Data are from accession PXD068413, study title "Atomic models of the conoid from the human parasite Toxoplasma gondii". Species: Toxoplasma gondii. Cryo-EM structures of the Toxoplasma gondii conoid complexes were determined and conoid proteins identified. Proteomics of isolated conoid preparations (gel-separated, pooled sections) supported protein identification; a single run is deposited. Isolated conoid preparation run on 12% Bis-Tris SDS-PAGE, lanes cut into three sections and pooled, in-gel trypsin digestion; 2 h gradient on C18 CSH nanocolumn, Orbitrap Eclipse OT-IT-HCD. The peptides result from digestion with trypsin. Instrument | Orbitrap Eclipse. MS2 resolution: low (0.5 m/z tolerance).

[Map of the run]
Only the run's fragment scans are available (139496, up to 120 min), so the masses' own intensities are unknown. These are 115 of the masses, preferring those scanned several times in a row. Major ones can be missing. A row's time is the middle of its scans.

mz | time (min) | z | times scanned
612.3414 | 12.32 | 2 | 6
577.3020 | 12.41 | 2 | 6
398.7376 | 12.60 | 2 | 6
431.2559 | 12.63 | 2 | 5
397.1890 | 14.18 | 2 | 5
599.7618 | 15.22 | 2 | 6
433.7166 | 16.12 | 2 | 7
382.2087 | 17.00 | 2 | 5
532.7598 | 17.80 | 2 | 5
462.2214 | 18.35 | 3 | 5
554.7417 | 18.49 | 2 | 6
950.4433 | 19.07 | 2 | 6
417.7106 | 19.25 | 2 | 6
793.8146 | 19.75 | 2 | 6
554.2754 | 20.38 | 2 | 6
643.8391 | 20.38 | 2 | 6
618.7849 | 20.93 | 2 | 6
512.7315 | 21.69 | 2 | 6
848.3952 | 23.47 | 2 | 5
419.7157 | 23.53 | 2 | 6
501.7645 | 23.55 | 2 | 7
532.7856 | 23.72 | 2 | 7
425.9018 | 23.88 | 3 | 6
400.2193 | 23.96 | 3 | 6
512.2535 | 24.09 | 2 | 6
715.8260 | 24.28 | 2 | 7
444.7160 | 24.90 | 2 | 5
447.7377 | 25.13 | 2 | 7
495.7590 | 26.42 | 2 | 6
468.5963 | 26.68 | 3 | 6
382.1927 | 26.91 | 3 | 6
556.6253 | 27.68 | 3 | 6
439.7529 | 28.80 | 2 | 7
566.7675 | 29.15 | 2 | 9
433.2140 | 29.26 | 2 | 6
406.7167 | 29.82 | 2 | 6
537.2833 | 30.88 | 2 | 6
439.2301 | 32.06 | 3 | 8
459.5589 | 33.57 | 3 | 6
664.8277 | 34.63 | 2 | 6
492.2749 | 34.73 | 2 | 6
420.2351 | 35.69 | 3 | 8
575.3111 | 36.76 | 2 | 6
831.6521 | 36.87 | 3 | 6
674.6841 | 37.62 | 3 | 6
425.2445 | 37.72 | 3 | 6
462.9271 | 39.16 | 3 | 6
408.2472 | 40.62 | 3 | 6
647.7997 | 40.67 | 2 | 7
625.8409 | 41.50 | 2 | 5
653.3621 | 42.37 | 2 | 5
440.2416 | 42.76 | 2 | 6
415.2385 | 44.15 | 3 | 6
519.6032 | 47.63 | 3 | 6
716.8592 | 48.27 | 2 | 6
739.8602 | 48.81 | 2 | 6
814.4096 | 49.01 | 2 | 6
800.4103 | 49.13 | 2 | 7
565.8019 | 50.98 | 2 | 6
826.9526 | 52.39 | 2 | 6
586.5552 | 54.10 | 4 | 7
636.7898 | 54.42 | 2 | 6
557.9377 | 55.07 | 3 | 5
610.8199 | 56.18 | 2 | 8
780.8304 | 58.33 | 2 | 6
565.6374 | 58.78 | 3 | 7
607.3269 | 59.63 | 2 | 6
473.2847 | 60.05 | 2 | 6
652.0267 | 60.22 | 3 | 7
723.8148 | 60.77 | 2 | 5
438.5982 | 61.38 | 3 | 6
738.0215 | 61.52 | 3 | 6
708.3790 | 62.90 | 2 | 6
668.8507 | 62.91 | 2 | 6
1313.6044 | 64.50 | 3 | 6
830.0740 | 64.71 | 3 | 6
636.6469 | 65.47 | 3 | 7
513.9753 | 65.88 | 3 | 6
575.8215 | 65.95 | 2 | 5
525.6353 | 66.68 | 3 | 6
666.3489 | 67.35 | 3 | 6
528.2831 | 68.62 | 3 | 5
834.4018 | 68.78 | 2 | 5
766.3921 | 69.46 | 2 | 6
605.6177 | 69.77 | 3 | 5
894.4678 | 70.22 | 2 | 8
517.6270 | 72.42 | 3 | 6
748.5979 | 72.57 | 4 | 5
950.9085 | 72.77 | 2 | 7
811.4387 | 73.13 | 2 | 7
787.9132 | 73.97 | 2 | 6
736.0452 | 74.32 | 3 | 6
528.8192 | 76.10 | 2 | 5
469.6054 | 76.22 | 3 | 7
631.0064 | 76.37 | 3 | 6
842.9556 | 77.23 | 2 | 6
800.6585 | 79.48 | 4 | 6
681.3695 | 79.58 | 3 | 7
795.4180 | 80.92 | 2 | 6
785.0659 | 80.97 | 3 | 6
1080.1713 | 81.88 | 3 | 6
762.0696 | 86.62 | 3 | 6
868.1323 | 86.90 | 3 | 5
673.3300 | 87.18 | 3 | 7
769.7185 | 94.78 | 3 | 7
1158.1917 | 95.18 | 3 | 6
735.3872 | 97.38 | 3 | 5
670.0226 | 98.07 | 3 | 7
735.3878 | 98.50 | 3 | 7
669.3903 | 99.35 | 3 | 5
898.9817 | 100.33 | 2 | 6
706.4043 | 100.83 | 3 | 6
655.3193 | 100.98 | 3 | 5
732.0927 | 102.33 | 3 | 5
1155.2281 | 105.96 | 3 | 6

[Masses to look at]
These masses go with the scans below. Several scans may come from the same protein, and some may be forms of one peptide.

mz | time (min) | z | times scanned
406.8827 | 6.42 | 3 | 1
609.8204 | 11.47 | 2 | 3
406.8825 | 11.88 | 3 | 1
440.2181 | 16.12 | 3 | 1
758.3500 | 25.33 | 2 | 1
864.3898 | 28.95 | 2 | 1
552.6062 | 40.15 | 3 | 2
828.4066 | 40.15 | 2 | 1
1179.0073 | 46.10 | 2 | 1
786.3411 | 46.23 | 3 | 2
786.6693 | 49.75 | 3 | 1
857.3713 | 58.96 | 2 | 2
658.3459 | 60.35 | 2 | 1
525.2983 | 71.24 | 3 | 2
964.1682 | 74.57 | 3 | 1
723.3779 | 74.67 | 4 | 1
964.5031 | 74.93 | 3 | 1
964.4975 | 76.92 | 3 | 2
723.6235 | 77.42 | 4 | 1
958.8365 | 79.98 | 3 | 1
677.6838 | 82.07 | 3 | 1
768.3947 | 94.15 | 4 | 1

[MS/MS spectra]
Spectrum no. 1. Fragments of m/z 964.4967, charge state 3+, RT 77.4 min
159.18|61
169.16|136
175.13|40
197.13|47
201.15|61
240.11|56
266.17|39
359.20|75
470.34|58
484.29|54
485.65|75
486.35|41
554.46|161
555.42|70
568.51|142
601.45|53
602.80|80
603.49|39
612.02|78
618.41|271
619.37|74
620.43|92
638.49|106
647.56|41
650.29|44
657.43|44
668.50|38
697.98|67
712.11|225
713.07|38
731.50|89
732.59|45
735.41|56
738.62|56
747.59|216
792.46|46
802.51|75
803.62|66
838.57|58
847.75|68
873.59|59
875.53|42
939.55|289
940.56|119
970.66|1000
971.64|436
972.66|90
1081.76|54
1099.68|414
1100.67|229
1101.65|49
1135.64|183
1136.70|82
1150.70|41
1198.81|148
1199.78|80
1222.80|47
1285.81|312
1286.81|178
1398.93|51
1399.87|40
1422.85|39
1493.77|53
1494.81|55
Assigned peaks:
* 175.13 = y1
* 266.17 = b3-H2O
* 470.34 = b9²⁺
* 568.51 = b11²⁺
* 601.45 = y5-NH3
* 603.49 = b6-NH3
* 612.02 = b12²⁺
* 618.41 = y5
* 619.37 = y5+i
* 620.43 = b6
* 638.49 = b13-H2O²⁺
* 647.56 = b13²⁺
* 712.11 = b14²⁺
* 731.50 = y6
* 732.59 = y6+i
* 735.41 = b7
* 747.59 = b15²⁺
* 792.46 = b8
* 802.51 = y7
* 838.57 = b17-H2O²⁺
* 873.59 = y8
* 939.55 = b9
* 940.56 = b9+i
* 970.66 = y9
* 971.64 = y9+i
* 1099.68 = y10
* 1100.67 = y10+i
* 1135.64 = b11
* 1198.81 = y11
* 1199.78 = y11+i
* 1222.80 = b12
* 1285.81 = y12
* 1286.81 = y12+i
* 1398.93 = y13
* 1399.87 = y13+i
* 1422.85 = b14
* 1493.77 = b15
* 1494.81 = b15+i
ID: LVAHAQN[+0.9840]GM[+15.9949]PVSAEAISVEPAALPQFAR, probability 98%

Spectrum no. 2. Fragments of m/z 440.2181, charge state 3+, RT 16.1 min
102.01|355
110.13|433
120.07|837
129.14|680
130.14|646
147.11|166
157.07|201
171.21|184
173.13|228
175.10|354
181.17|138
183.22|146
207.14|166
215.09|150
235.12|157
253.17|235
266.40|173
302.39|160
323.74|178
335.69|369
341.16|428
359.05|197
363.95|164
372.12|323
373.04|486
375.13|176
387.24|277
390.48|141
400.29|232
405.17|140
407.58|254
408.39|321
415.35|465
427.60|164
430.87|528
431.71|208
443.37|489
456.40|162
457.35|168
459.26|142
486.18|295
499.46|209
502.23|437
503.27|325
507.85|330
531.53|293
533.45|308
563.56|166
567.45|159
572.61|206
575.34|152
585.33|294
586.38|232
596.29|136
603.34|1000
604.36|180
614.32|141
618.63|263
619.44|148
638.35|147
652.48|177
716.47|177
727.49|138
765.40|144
Assigned peaks:
* 110.13 = imm(H)
* 120.07 = imm(F)
* 129.14 = a1 or y1-H2O
* 147.11 = y1
* 171.21 = y3²⁺
* 302.39 = y5²⁺ or b5²⁺
* 341.16 = y3
* 359.05 = y6²⁺ or b6²⁺
* 373.04 = b3
* 456.40 = y4
* 502.23 = b4
* 603.34 = y5 or b5
* 716.47 = y6 or b6
ID: RSEETLFDHGK, probability 99%

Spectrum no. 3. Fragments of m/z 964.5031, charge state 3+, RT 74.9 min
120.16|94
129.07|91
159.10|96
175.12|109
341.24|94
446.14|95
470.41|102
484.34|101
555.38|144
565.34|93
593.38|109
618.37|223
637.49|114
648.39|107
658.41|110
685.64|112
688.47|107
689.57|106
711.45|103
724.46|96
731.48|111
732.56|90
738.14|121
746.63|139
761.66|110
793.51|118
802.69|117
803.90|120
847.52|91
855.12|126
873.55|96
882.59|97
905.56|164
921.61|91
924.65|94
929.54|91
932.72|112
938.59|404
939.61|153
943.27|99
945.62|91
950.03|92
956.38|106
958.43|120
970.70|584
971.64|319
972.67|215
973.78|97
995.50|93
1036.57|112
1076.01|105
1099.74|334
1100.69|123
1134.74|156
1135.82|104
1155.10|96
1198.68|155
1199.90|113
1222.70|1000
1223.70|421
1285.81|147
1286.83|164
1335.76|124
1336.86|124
Assigned peaks:
* 120.16 = imm(F)
* 175.12 = y1
* 618.37 = y5
* 711.45 = b14²⁺
* 731.48 = y6
* 738.14 = b15-H2O²⁺
* 802.69 = y7
* 873.55 = y8
* 938.59 = b9
* 939.61 = b9+i
* 958.43 = precursor-H2O³⁺
* 970.70 = y9
* 971.64 = y9+i
* 1099.74 = y10
* 1100.69 = y10+i
* 1134.74 = b11
* 1135.82 = b11+i
* 1198.68 = y11
* 1285.81 = y12
ID: LVAHAQNGM[+15.9949]PVSAEAISVEPAALPQFAR with an M+1 precursor, probability 95%

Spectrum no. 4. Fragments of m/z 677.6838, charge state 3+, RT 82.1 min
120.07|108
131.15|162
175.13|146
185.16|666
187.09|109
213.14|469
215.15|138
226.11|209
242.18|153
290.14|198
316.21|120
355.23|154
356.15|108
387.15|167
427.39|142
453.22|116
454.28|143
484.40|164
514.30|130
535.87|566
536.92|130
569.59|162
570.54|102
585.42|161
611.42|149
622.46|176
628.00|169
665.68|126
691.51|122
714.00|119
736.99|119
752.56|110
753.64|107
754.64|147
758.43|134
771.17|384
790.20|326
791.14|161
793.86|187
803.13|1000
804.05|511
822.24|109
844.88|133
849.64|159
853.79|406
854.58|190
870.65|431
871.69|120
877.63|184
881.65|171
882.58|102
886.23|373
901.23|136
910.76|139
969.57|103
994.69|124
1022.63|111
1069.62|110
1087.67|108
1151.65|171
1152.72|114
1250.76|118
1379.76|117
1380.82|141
Assigned peaks:
* 175.13 = y1
* 185.16 = a2
* 213.14 = b2
* 427.39 = b4
* 535.87 = y12³⁺
* 569.59 = y13³⁺
* 611.42 = y4
* 754.64 = y11²⁺
* 758.43 = y5
* 803.13 = y12²⁺
* 853.79 = y13²⁺
* 1022.63 = y7
* 1151.65 = y8
* 1152.72 = y8+i
* 1250.76 = y9
* 1379.76 = y10
ID: LVLTPQEVETYM[+15.9949]HLWR, probability 99%

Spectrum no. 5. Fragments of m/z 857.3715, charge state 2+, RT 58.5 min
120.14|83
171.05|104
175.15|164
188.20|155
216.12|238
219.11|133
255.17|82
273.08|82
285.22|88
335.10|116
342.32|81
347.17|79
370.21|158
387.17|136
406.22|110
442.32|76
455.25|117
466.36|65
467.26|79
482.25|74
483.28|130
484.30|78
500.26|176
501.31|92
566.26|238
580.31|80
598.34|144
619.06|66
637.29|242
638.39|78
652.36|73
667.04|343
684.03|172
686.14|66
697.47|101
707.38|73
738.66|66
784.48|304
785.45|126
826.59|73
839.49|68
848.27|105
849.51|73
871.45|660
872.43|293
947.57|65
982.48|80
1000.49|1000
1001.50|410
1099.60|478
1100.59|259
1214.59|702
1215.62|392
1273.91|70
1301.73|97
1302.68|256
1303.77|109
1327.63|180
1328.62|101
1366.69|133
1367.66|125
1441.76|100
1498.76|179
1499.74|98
Assigned peaks:
* 120.14 = imm(F)
* 175.15 = y1
* 188.20 = a2
* 216.12 = b2
* 255.17 = b3-H2O
* 273.08 = b3
* 335.10 = y2
* 370.21 = b4-NH3
* 387.17 = b4
* 406.22 = y3
* 482.25 = b5-H2O
* 483.28 = b5-NH3
* 500.26 = b5
* 566.26 = y4
* 598.34 = b6-NH3
* 637.29 = y5
* 638.39 = y5+i
* 784.48 = y6
* 785.45 = y6+i
* 826.59 = b8-NH3
* 848.27 = precursor-H2O²⁺
* 871.45 = y7
* 872.43 = y7+i
* 982.48 = y8-H2O
* 1000.49 = y8
* 1001.50 = y8+i
* 1099.60 = y9
* 1100.59 = y9+i
* 1214.59 = y10
* 1215.62 = y10+i
* 1327.63 = y11
* 1328.62 = y11+i
* 1441.76 = y12
* 1498.76 = y13
* 1499.74 = y13+i
ID: NTGNLDVESFAC[+57.0215]AC[+57.0215]R, probability 99%

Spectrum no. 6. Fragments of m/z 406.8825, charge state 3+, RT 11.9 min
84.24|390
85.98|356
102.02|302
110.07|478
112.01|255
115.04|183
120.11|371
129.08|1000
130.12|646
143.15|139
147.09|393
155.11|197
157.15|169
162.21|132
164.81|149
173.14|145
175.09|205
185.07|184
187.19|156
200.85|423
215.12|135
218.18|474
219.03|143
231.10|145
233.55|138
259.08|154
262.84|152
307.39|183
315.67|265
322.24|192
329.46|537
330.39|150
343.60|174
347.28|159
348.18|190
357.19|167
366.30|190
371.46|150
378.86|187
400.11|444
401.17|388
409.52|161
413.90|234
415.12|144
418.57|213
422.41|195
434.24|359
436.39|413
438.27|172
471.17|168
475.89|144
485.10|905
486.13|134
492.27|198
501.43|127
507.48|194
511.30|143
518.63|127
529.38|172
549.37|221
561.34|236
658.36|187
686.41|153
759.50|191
Assigned peaks:
* 85.98 = imm(L/I)
* 129.08 = a1 or y1-H2O
* 143.15 = b2²⁺
* 147.09 = y1
* 200.85 = b3²⁺
* 218.18 = y2
* 329.46 = b5²⁺
* 347.28 = y3
* 400.11 = b3
* 501.43 = b8²⁺
* 511.30 = b4-H2O
* 529.38 = b4
* 561.34 = y5
* 658.36 = b5
* 759.50 = b6
ID: RKDEETLEAK, probability 99%

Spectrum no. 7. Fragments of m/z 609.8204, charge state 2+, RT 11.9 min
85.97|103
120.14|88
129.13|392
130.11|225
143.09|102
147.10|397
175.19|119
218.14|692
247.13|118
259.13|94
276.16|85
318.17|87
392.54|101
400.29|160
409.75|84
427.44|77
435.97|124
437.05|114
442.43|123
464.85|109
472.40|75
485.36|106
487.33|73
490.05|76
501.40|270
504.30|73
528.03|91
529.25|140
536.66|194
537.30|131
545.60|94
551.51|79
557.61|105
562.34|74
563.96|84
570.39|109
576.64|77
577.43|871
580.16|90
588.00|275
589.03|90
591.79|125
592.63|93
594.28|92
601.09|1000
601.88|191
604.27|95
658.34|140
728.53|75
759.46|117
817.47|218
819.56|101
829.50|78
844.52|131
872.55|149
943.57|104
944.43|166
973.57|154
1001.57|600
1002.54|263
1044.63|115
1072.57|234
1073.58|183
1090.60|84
The same neutral mass as scan 6, at another charge and at about the same time. Recurring here: that scan's b3, b4, b5, b6, y1 and y2.
Assigned peaks:
* 129.13 = a1
* 147.10 = y1
* 218.14 = y2
* 400.29 = b3
* 501.40 = a4 or b8²⁺
* 529.25 = b4
* 601.09 = precursor-H2O²⁺
* 658.34 = b5
* 759.46 = b6
* 819.56 = y7
* 844.52 = a7
* 872.55 = b7
* 973.57 = a8
* 1001.57 = b8
* 1002.54 = b8+i
* 1072.57 = b9
* 1073.58 = b9+i
ID: RKDEETLEAK, probability 99%

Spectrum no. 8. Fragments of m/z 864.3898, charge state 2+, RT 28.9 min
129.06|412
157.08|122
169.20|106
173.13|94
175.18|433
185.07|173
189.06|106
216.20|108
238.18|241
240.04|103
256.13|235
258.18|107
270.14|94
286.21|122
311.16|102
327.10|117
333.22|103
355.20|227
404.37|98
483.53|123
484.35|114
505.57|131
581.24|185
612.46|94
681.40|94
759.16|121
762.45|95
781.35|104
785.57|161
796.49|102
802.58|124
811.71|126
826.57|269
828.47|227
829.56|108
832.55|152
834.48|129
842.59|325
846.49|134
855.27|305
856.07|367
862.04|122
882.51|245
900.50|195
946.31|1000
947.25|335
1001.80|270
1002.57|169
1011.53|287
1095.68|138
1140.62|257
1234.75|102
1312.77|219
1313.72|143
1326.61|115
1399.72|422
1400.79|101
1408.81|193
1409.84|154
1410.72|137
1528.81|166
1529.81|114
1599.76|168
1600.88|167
Assigned peaks:
* 157.08 = y1-H2O
* 175.18 = y1
* 311.16 = b3-H2O
* 581.24 = y5
* 781.35 = y7
* 828.47 = b8-H2O
* 829.56 = b8-H2O+i
* 846.49 = b8
* 855.27 = precursor-H2O²⁺
* 882.51 = y8
* 1011.53 = y9
* 1140.62 = y10
* 1234.75 = b12
* 1312.77 = y12
* 1313.72 = y12+i
* 1399.72 = y13
* 1400.79 = y13+i
* 1528.81 = y14
* 1529.81 = y14+i
* 1599.76 = y15
* 1600.88 = y15+i
ID: KAESGDEETSLSFGDR, probability 99%

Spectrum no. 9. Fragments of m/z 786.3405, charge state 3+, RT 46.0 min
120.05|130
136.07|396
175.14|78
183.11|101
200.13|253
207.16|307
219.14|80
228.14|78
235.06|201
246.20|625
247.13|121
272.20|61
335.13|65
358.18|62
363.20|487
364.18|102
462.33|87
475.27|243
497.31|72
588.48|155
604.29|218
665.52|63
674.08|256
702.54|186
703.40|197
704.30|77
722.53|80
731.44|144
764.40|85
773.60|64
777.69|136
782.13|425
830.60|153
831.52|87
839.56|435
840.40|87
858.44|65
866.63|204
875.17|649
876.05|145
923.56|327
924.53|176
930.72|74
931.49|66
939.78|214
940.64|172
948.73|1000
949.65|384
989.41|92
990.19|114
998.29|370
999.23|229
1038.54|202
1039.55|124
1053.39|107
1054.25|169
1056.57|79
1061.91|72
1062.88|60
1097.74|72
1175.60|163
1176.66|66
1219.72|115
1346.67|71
Assigned peaks:
* 120.05 = imm(F)
* 136.07 = imm(Y)
* 175.14 = y1
* 207.16 = a2
* 228.14 = y2-H2O
* 235.06 = b2
* 246.20 = y2
* 335.13 = a3
* 363.20 = b3
* 364.18 = b3+i
* 462.33 = b4 or y9²⁺
* 475.27 = y5
* 588.48 = y11²⁺
* 604.29 = y6
* 674.08 = y13²⁺
* 703.40 = y7
* 704.30 = y7+i
* 722.53 = y14-H2O²⁺
* 731.44 = y14²⁺
* 782.13 = y15²⁺
* 830.60 = y16-H2O²⁺
* 839.56 = y16²⁺
* 875.17 = y17²⁺
* 923.56 = y9
* 924.53 = y9+i
* 948.73 = y18²⁺
* 990.19 = b19-H2O²⁺
* 998.29 = y19²⁺
* 1038.54 = y10
* 1039.55 = y10+i
* 1056.57 = b20²⁺
* 1061.91 = y20²⁺
* 1097.74 = y21²⁺
* 1175.60 = y11
* 1176.66 = y11+i
* 1346.67 = y13
ID: YAQVFADTDGNHDGYVEGGDAR, probability 99%

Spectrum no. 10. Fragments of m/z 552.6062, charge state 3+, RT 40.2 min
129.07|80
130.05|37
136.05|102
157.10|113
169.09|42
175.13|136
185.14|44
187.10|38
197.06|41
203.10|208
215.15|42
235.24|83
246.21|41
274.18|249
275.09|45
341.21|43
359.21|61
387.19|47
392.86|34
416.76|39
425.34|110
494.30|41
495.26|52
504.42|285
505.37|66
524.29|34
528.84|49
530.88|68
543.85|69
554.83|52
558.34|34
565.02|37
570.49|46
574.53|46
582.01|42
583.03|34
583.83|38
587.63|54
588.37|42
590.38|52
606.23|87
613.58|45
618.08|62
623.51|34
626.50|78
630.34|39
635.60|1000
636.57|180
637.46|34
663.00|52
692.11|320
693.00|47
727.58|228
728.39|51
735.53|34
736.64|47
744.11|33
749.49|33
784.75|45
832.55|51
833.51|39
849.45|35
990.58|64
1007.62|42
Assigned peaks:
* 136.05 = imm(Y)
* 157.10 = y1-H2O
* 175.13 = y1
* 203.10 = b2
* 246.21 = a3
* 274.18 = b3
* 387.19 = b4
* 425.34 = y6²⁺
* 494.30 = y3
* 504.42 = y8²⁺
* 606.23 = y4-NH3
* 635.60 = y10²⁺
* 692.11 = y11²⁺
* 727.58 = y12²⁺
* 849.45 = y6
* 1007.62 = y8
ID: SDALYVGTPEEYRR, probability 99%

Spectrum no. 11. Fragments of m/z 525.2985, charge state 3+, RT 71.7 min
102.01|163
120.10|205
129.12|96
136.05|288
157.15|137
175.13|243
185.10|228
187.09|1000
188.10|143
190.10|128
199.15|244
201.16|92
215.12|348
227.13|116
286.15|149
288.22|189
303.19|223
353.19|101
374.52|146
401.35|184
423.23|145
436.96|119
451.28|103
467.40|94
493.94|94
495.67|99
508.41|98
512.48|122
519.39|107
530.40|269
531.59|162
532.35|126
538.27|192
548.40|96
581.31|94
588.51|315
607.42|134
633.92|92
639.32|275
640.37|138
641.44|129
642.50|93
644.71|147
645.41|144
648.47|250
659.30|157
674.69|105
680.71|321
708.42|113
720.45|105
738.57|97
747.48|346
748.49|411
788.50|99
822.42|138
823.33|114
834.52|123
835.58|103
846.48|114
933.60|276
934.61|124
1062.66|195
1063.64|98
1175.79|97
Assigned peaks:
* 157.15 = y1-H2O
* 175.13 = y1
* 187.09 = a2
* 215.12 = b2
* 286.15 = b3
* 303.19 = y2
* 374.52 = y6²⁺
* 401.35 = y3-NH3
* 467.40 = y8²⁺
* 512.48 = b5
* 588.51 = y10²⁺
* 648.47 = y5
* 680.71 = y12²⁺
* 747.48 = y6
* 846.48 = y7
* 933.60 = y8
* 934.61 = y8+i
* 1062.66 = y9
* 1063.64 = y9+i
* 1175.79 = y10
ID: TLALLESVVETDKR, probability 99%

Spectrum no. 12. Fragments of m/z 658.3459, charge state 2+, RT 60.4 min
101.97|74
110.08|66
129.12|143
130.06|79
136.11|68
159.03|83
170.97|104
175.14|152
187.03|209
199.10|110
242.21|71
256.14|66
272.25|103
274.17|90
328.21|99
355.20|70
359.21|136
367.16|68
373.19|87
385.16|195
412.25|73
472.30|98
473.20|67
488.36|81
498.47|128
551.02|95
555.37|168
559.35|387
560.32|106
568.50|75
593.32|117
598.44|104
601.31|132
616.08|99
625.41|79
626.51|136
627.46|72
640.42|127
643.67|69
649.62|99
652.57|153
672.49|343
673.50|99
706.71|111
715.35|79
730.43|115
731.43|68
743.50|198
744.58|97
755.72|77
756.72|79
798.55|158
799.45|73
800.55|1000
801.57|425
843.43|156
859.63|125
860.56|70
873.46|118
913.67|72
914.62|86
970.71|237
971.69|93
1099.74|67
Assigned peaks:
* 101.97 = a1
* 175.14 = y1
* 199.10 = b2-H2O
* 272.25 = y2
* 328.21 = b3-H2O
* 359.21 = y3
* 385.16 = b4-H2O
* 472.30 = y4
* 488.36 = a5
* 555.37 = b6-H2O
* 559.35 = y5
* 560.32 = y5+i
* 649.62 = precursor-H2O²⁺
* 672.49 = y6
* 673.50 = y6+i
* 743.50 = y7
* 744.58 = y7+i
* 800.55 = y8
* 801.57 = y8+i
* 913.67 = y9
* 970.71 = y10
* 971.69 = y10+i
* 1099.74 = y11
ID: ESEGLGALSLSPR, probability 99%

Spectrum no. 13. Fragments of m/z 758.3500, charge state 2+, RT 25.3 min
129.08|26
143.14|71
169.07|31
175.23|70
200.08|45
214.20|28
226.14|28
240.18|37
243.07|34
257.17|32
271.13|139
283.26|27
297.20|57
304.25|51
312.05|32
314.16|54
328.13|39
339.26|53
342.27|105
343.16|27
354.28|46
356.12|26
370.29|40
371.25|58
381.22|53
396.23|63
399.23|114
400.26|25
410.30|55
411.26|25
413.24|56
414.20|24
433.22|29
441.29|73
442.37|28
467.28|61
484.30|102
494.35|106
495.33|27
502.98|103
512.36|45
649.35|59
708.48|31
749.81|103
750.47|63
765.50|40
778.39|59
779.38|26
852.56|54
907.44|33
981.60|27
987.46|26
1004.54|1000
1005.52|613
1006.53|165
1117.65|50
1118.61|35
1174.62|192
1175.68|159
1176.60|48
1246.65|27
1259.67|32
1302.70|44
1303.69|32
Assigned peaks:
* 143.14 = b2
* 175.23 = y1
* 214.20 = b3
* 271.13 = b4
* 304.25 = y2
* 314.16 = a5
* 342.27 = b5
* 371.25 = a6
* 381.22 = b6-H2O
* 399.23 = b6
* 400.26 = b6+i
* 433.22 = y3
* 484.30 = a7
* 494.35 = b7-H2O
* 495.33 = b7-H2O+i
* 502.98 = y8²⁺
* 512.36 = b7
* 649.35 = y5
* 778.39 = y6
* 779.38 = y6+i
* 907.44 = y7
* 987.46 = y8-NH3
* 1004.54 = y8
* 1005.52 = y8+i
* 1117.65 = y9
* 1118.61 = y9+i
* 1174.62 = y10
* 1175.68 = y10+i
* 1302.70 = y12
* 1303.69 = y12+i
ID: AAAGAGLPEESEEER, probability 99%

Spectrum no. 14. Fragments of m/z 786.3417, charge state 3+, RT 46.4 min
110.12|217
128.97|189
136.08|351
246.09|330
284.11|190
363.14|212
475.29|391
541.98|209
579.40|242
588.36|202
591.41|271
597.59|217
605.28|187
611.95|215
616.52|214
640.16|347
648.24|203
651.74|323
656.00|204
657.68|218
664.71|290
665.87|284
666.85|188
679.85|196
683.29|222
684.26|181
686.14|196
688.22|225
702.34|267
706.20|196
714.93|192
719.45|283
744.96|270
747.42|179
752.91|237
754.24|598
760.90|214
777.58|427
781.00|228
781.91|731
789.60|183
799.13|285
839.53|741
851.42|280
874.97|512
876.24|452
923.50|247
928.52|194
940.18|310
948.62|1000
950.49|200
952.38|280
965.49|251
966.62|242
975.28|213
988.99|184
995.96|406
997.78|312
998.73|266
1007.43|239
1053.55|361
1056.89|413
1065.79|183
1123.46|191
The same precursor as scan 9 and at about the same time. Shared peaks include that scan's y2, y5, y9, y11²⁺, y15²⁺, y16²⁺, y17²⁺ and y18²⁺.
Assigned peaks:
* 110.12 = imm(H)
* 136.08 = imm(Y)
* 246.09 = y2
* 363.14 = b3
* 475.29 = y5
* 588.36 = y11²⁺
* 781.91 = y15²⁺
* 839.53 = y16²⁺
* 874.97 = y17²⁺
* 923.50 = y9
* 948.62 = y18²⁺
* 997.78 = y19²⁺
* 1056.89 = b20²⁺
ID: YAQVFADTDGNHDGYVEGGDAR, probability 90%

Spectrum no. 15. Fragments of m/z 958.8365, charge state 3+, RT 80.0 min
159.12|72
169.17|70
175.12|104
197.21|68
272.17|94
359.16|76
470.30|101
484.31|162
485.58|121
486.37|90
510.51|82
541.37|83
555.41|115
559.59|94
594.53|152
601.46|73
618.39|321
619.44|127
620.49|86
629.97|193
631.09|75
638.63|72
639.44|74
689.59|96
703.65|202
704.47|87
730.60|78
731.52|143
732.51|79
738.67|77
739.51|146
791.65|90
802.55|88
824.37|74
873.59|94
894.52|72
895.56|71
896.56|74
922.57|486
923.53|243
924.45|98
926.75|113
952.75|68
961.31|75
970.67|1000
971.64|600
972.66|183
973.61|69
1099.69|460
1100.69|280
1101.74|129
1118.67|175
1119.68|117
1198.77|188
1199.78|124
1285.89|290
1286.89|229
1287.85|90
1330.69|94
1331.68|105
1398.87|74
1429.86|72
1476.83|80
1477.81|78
Against scan 1, the neutral mass is about 16.98 Da lighter. Recurring here: scan 1's y6, y7, y8, y9, y10, y11, y12 and y13. Shifted by that mass, divided by the ion's charge: that scan's b9 to 922.57, b11 to 1118.67, b14²⁺ to 703.65, b15 to 1476.83.
Assigned peaks:
* 175.12 = y1
* 197.21 = y3²⁺
* 510.51 = b10²⁺
* 601.46 = y5-NH3
* 618.39 = y5
* 619.44 = y5+i
* 703.65 = b14²⁺
* 731.52 = y6
* 732.51 = y6+i
* 791.65 = b8 or y15-NH3²⁺
* 802.55 = y7
* 873.59 = y8
* 894.52 = a9
* 922.57 = b9
* 923.53 = b9+i
* 970.67 = y9
* 971.64 = y9+i
* 1099.69 = y10
* 1118.67 = b11
* 1119.68 = b11+i
* 1198.77 = y11
* 1199.78 = y11+i
* 1285.89 = y12
* 1286.89 = y12+i
* 1331.68 = y26²⁺
* 1398.87 = y13
* 1476.83 = b15
* 1477.81 = b15+i
ID: LVAHAQNGMPVSAEAISVEPAALPQFAR, probability 99%

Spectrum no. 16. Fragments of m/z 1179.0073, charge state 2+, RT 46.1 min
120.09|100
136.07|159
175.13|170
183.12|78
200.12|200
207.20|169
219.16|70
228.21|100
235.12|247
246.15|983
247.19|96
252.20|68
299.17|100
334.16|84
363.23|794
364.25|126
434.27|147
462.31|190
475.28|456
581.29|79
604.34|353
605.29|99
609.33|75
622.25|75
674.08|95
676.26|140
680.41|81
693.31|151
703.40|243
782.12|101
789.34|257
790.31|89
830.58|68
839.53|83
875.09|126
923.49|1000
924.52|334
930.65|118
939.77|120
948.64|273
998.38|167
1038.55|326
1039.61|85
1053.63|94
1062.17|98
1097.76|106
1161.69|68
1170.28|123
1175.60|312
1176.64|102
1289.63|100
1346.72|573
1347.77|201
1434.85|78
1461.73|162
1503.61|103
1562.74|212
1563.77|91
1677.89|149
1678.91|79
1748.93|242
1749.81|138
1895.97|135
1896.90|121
The same neutral mass as scan 9, in a different charge state and at about the same time. Recurring here: that scan's y13, y13²⁺, y15²⁺, y16²⁺, y17²⁺, y18²⁺, y20²⁺ and y21²⁺.
Assigned peaks:
* 120.09 = imm(F)
* 175.13 = y1
* 207.20 = a2
* 228.21 = y2-H2O
* 235.12 = b2
* 246.15 = y2
* 363.23 = b3
* 364.25 = b3+i
* 434.27 = a4
* 462.31 = b4
* 475.28 = y5
* 581.29 = a5
* 604.34 = y6
* 605.29 = y6+i
* 609.33 = b5
* 674.08 = y13²⁺
* 680.41 = b6
* 703.40 = y7
* 782.12 = y15²⁺
* 830.58 = y16-H2O²⁺
* 839.53 = y16²⁺
* 875.09 = y17²⁺
* 923.49 = y9
* 924.52 = y9+i
* 948.64 = y18²⁺
* 1038.55 = y10
* 1039.61 = y10+i
* 1062.17 = y20²⁺
* 1097.76 = y21²⁺
* 1170.28 = precursor-H2O²⁺
* 1175.60 = y11
* 1176.64 = y11+i
* 1289.63 = y12
* 1346.72 = y13
* 1347.77 = y13+i
* 1434.85 = b13
* 1461.73 = y14
* 1562.74 = y15
* 1563.77 = y15+i
* 1677.89 = y16
* 1678.91 = y16+i
* 1748.93 = y17
* 1749.81 = y17+i
* 1895.97 = y18
* 1896.90 = y18+i
ID: YAQVFADTDGNHDGYVEGGDAR, probability 99%

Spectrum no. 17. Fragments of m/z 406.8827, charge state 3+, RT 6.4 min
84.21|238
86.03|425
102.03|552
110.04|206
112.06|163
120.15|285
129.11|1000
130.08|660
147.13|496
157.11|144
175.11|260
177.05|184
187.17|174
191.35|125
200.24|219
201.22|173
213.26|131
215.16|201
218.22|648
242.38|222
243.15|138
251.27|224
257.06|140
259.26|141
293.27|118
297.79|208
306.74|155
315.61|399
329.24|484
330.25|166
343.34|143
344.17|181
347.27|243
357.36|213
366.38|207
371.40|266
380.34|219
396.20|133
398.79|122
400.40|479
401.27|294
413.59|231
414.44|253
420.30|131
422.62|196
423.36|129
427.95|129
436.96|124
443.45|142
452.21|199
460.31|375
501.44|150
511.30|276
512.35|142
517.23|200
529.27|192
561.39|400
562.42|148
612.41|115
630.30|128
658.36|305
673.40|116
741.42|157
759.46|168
Same neutral mass as scan 7, at another charge, but 5 min earlier. Shared peaks include scan 7's b3, b4, b5, b6, y1 and y2.
Assigned peaks:
* 86.03 = imm(L/I)
* 129.11 = a1 or y1-H2O
* 147.13 = y1
* 200.24 = y2-H2O
* 218.22 = y2
* 347.27 = y3
* 380.34 = b6²⁺
* 400.40 = b3
* 436.96 = b7²⁺
* 460.31 = y4
* 501.44 = b8²⁺
* 511.30 = b4-H2O
* 529.27 = b4
* 561.39 = y5
* 562.42 = y5+i
* 658.36 = b5
* 741.42 = b6-H2O
* 759.46 = b6
ID: RKDEETLEAK, probability 99%

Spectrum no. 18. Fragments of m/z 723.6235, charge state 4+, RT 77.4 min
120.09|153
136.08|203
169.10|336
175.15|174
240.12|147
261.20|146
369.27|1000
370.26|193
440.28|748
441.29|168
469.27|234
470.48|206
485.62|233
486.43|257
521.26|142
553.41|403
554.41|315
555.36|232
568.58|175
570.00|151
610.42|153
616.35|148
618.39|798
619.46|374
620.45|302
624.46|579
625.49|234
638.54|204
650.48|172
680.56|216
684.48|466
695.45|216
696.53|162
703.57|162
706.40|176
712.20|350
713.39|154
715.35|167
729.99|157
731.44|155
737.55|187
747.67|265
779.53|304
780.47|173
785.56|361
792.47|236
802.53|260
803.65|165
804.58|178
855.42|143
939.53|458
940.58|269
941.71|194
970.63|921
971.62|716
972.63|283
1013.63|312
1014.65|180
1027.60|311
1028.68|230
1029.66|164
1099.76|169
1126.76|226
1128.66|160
Same neutral mass as scan 1, in a different charge state and at about the same time. Recurring here: scan 1's b14²⁺, b15²⁺, y1, y5, y6, y7, y9 and y10.
Assigned peaks:
* 120.09 = imm(F)
* 175.15 = y1
* 261.20 = y4²⁺
* 521.26 = y4
* 568.58 = b11²⁺
* 618.39 = y5
* 619.46 = y5+i
* 712.20 = b14²⁺
* 731.44 = y6
* 747.67 = b15²⁺
* 792.47 = b8
* 802.53 = y7
* 803.65 = y7+i
* 939.53 = b9
* 940.58 = b9+i
* 970.63 = y9
* 971.62 = y9+i
* 1099.76 = y10
ID: LVAHAQN[+0.9840]GM[+15.9949]PVSAEAISVEPAALPQFAR, probability 90%

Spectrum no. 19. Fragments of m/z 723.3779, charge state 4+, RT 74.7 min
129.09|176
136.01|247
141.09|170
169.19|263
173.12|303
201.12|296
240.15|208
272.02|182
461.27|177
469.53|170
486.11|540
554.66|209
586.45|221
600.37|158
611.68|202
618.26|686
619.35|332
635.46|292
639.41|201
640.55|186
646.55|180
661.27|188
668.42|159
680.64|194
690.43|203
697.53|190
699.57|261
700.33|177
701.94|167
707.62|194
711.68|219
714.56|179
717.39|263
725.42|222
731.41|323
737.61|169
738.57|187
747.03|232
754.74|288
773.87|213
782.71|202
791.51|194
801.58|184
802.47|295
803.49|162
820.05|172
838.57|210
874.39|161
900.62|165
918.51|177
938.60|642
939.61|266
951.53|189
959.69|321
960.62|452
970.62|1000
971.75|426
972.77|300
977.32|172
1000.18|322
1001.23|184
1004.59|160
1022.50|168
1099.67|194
Against scan 18, the neutral mass is about 0.98 Da lighter. Shared peaks include scan 18's y5, y6, y7, y9 and y10.
Assigned peaks:
* 486.11 = y9²⁺
* 618.26 = y5
* 619.35 = y5+i
* 711.68 = b14²⁺
* 717.39 = b7-NH3
* 731.41 = y6
* 747.03 = b15²⁺
* 791.51 = b8
* 802.47 = y7
* 938.60 = b9
* 939.61 = b9+i
* 970.62 = y9
* 971.75 = y9+i
* 977.32 = y19²⁺
* 1099.67 = y10
ID: LVAHAQNGM[+15.9949]PVSAEAISVEPAALPQFAR, probability 90%

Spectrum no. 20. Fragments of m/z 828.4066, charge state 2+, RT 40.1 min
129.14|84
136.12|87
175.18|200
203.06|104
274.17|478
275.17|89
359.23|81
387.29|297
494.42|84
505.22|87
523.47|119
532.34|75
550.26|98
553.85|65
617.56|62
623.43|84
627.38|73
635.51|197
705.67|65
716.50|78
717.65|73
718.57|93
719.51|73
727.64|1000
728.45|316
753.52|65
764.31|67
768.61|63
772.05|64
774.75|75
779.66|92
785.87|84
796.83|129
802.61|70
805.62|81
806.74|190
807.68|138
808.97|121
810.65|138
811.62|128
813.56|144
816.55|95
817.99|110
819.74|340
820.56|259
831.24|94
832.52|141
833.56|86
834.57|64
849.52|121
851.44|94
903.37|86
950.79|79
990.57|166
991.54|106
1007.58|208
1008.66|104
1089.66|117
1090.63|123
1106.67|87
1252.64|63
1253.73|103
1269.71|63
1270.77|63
Same neutral mass as scan 10, in a different charge state and at about the same time. The peaks in common include scan 10's b2, b3, b4, y3, y6, y8, y10²⁺ and y12²⁺.
Assigned peaks:
* 136.12 = imm(Y)
* 175.18 = y1 or a2
* 203.06 = b2
* 274.17 = b3
* 359.23 = a4
* 387.29 = b4
* 494.42 = y3
* 532.34 = b5-H2O
* 550.26 = b5
* 553.85 = y9²⁺
* 623.43 = y4
* 635.51 = y10²⁺
* 718.57 = y12-H2O²⁺
* 727.64 = y12²⁺
* 819.74 = precursor-H2O²⁺
* 832.52 = y6-NH3
* 833.56 = y6-NH3+i
* 849.52 = y6
* 990.57 = y8-NH3
* 991.54 = y8-NH3+i
* 1007.58 = y8
* 1008.66 = y8+i
* 1106.67 = y9
* 1252.64 = y10-NH3
* 1269.71 = y10
* 1270.77 = y10+i
ID: SDALYVGTPEEYRR, probability 99%

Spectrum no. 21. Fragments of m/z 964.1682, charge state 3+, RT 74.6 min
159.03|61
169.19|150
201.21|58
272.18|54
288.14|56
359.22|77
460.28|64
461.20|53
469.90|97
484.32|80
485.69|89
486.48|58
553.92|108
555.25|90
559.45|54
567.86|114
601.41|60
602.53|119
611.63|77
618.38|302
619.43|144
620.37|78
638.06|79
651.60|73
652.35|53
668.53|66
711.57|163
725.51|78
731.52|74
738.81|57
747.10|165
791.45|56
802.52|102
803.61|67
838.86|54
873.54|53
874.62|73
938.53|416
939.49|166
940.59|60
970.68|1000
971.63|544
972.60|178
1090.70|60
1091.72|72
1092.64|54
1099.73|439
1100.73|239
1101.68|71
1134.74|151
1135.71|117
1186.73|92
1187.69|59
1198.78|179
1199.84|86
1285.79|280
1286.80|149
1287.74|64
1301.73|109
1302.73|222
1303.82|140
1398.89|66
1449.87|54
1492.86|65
Same neutral mass as scan 19, at another charge and at about the same time. The peaks in common include scan 19's b9, b14²⁺, b15²⁺, y5, y6, y7, y9 and y10.
Assigned peaks:
* 469.90 = b9²⁺
* 567.86 = b11²⁺
* 601.41 = y5-NH3
* 602.53 = b6-H2O or b12-H2O²⁺
* 611.63 = b12²⁺
* 618.38 = y5
* 619.43 = y5+i
* 711.57 = b14²⁺
* 731.52 = y6
* 747.10 = b15²⁺
* 791.45 = b8
* 802.52 = y7
* 873.54 = y8
* 938.53 = b9
* 939.49 = b9+i
* 970.68 = y9
* 971.63 = y9+i
* 1099.73 = y10
* 1100.73 = y10+i
* 1134.74 = b11
* 1135.71 = b11+i
* 1198.78 = y11
* 1199.84 = y11+i
* 1285.79 = y12
* 1286.80 = y12+i
* 1398.89 = y13
* 1492.86 = b15
ID: LVAHAQNGM[+15.9949]PVSAEAISVEPAALPQFAR, probability 99%

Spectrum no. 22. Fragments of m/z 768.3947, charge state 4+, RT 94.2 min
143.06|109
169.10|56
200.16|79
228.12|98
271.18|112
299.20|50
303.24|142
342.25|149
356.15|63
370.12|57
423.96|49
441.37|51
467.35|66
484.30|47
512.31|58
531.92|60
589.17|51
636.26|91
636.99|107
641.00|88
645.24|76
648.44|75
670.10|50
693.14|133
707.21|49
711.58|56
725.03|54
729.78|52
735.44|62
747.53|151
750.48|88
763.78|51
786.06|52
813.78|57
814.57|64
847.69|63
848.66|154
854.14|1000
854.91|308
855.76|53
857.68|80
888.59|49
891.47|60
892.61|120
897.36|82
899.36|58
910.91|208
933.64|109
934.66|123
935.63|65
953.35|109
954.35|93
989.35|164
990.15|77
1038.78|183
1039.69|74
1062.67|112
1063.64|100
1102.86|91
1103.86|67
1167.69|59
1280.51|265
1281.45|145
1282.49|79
Compared with scan 11, this peptide measures about 1496.68 Da heavier. Shared peaks include scan 11's y2, y5, y6, y8, y8²⁺ and y9.
Assigned peaks:
* 143.06 = b2
* 271.18 = b4
* 303.24 = y2
* 342.25 = b5
* 423.96 = y7²⁺
* 467.35 = y8²⁺
* 484.30 = a7
* 512.31 = b7
* 531.92 = y9²⁺
* 648.44 = y5
* 747.53 = y6
* 854.14 = y22³⁺
* 910.91 = y24³⁺
* 933.64 = y8
* 953.35 = y26³⁺
* 1062.67 = y9
* 1102.86 = y19²⁺
* 1280.51 = y22²⁺
ID: AAAGAGLPEESEEERTLALLESVVETDKR, probability 99%

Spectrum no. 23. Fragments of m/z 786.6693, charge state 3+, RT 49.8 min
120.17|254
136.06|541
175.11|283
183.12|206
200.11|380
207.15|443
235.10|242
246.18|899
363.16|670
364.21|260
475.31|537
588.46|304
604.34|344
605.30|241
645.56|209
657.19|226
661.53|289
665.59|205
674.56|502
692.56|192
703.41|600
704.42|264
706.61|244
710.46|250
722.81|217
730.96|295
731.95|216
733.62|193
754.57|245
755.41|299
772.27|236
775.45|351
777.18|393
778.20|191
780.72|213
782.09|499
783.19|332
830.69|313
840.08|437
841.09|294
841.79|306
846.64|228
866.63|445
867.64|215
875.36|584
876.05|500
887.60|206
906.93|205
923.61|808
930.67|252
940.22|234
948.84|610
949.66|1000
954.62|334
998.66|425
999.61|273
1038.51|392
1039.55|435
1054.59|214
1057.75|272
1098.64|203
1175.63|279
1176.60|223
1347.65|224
Against scan 14, this peptide measures about 0.98 Da heavier. Recurring here: that scan's b3, y2, y5, y9, y11²⁺, y17²⁺ and y18²⁺.
Assigned peaks:
* 120.17 = imm(F)
* 136.06 = imm(Y)
* 175.11 = y1
* 207.15 = a2
* 235.10 = b2
* 246.18 = y2
* 363.16 = b3
* 475.31 = y5
* 588.46 = y11²⁺
* 604.34 = y6
* 674.56 = y13²⁺
* 703.41 = y7
* 704.42 = y7+i
* 722.81 = y14-H2O²⁺
* 780.72 = precursor-H2O³⁺
* 840.08 = y16²⁺
* 866.63 = y8 or y17-H2O²⁺
* 875.36 = y17²⁺
* 923.61 = y9
* 948.84 = y18²⁺
* 998.66 = y19²⁺
* 1038.51 = y10
* 1175.63 = y11
* 1176.60 = y11+i
* 1347.65 = y13
ID: YAQVFADTDGN[+0.9840]HDGYVEGGDAR, probability 95%

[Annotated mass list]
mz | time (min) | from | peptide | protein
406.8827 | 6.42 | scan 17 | RKDEETLEAK | EF hand domain-containing protein (S8GFP6)
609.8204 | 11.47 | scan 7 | RKDEETLEAK | EF hand domain-containing protein (S8GFP6)
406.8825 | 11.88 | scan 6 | RKDEETLEAK | EF hand domain-containing protein (S8GFP6)
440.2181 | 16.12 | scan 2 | RSEETLFDHGK | EF hand domain-containing protein (S8GFP6)
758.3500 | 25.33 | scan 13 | AAAGAGLPEESEEER | EF hand domain-containing protein (S8GFP6)
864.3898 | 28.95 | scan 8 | KAESGDEETSLSFGDR | EF hand domain-containing protein (S8GFP6)
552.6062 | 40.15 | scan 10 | SDALYVGTPEEYRR | EF hand domain-containing protein (S8GFP6)
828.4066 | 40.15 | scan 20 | SDALYVGTPEEYRR | EF hand domain-containing protein (S8GFP6)
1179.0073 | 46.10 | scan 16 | YAQVFADTDGNHDGYVEGGDAR | EF hand domain-containing protein (S8GFP6)
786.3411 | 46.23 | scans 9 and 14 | YAQVFADTDGNHDGYVEGGDAR | EF hand domain-containing protein (S8GFP6)
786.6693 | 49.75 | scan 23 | YAQVFADTDGN[+0.9840]HDGYVEGGDAR | EF hand domain-containing protein (S8GFP6)
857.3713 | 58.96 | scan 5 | NTGNLDVESFAC[+57.0215]AC[+57.0215]R | EF hand domain-containing protein (S8GFP6)
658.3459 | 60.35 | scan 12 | ESEGLGALSLSPR | EF hand domain-containing protein (S8GFP6)
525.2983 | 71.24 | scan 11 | TLALLESVVETDKR | EF hand domain-containing protein (S8GFP6)
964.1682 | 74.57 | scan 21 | LVAHAQNGM[+15.9949]PVSAEAISVEPAALPQFAR | EF hand domain-containing protein (S8GFP6)
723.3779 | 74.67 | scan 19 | LVAHAQNGM[+15.9949]PVSAEAISVEPAALPQFAR | EF hand domain-containing protein (S8GFP6)
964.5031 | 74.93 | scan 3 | LVAHAQNGM[+15.9949]PVSAEAISVEPAALPQFAR with an M+1 precursor | EF hand domain-containing protein (S8GFP6)
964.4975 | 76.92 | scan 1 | LVAHAQN[+0.9840]GM[+15.9949]PVSAEAISVEPAALPQFAR | EF hand domain-containing protein (S8GFP6)
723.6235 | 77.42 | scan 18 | LVAHAQN[+0.9840]GM[+15.9949]PVSAEAISVEPAALPQFAR | EF hand domain-containing protein (S8GFP6)
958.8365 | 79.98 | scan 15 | LVAHAQNGMPVSAEAISVEPAALPQFAR | EF hand domain-containing protein (S8GFP6)
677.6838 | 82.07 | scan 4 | LVLTPQEVETYM[+15.9949]HLWR | EF hand domain-containing protein (S8GFP6)
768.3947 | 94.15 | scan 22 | AAAGAGLPEESEEERTLALLESVVETDKR | EF hand domain-containing protein (S8GFP6)

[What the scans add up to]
- Scans 1, 2, 3, 4, 5, 6, 7, 8, 9, 10, 11, 12, 13, 14, 15, 16, 17, 18, 19, 20, 21, 22 and 23: 12 peptides of EF hand domain-containing protein (TGME49_227800, S8GFP6). These scans cover residues 152-167, 211-253, 319-354, 492-504, 540-555, 582-592, 615-624 and 638-666 of its 1280 residues.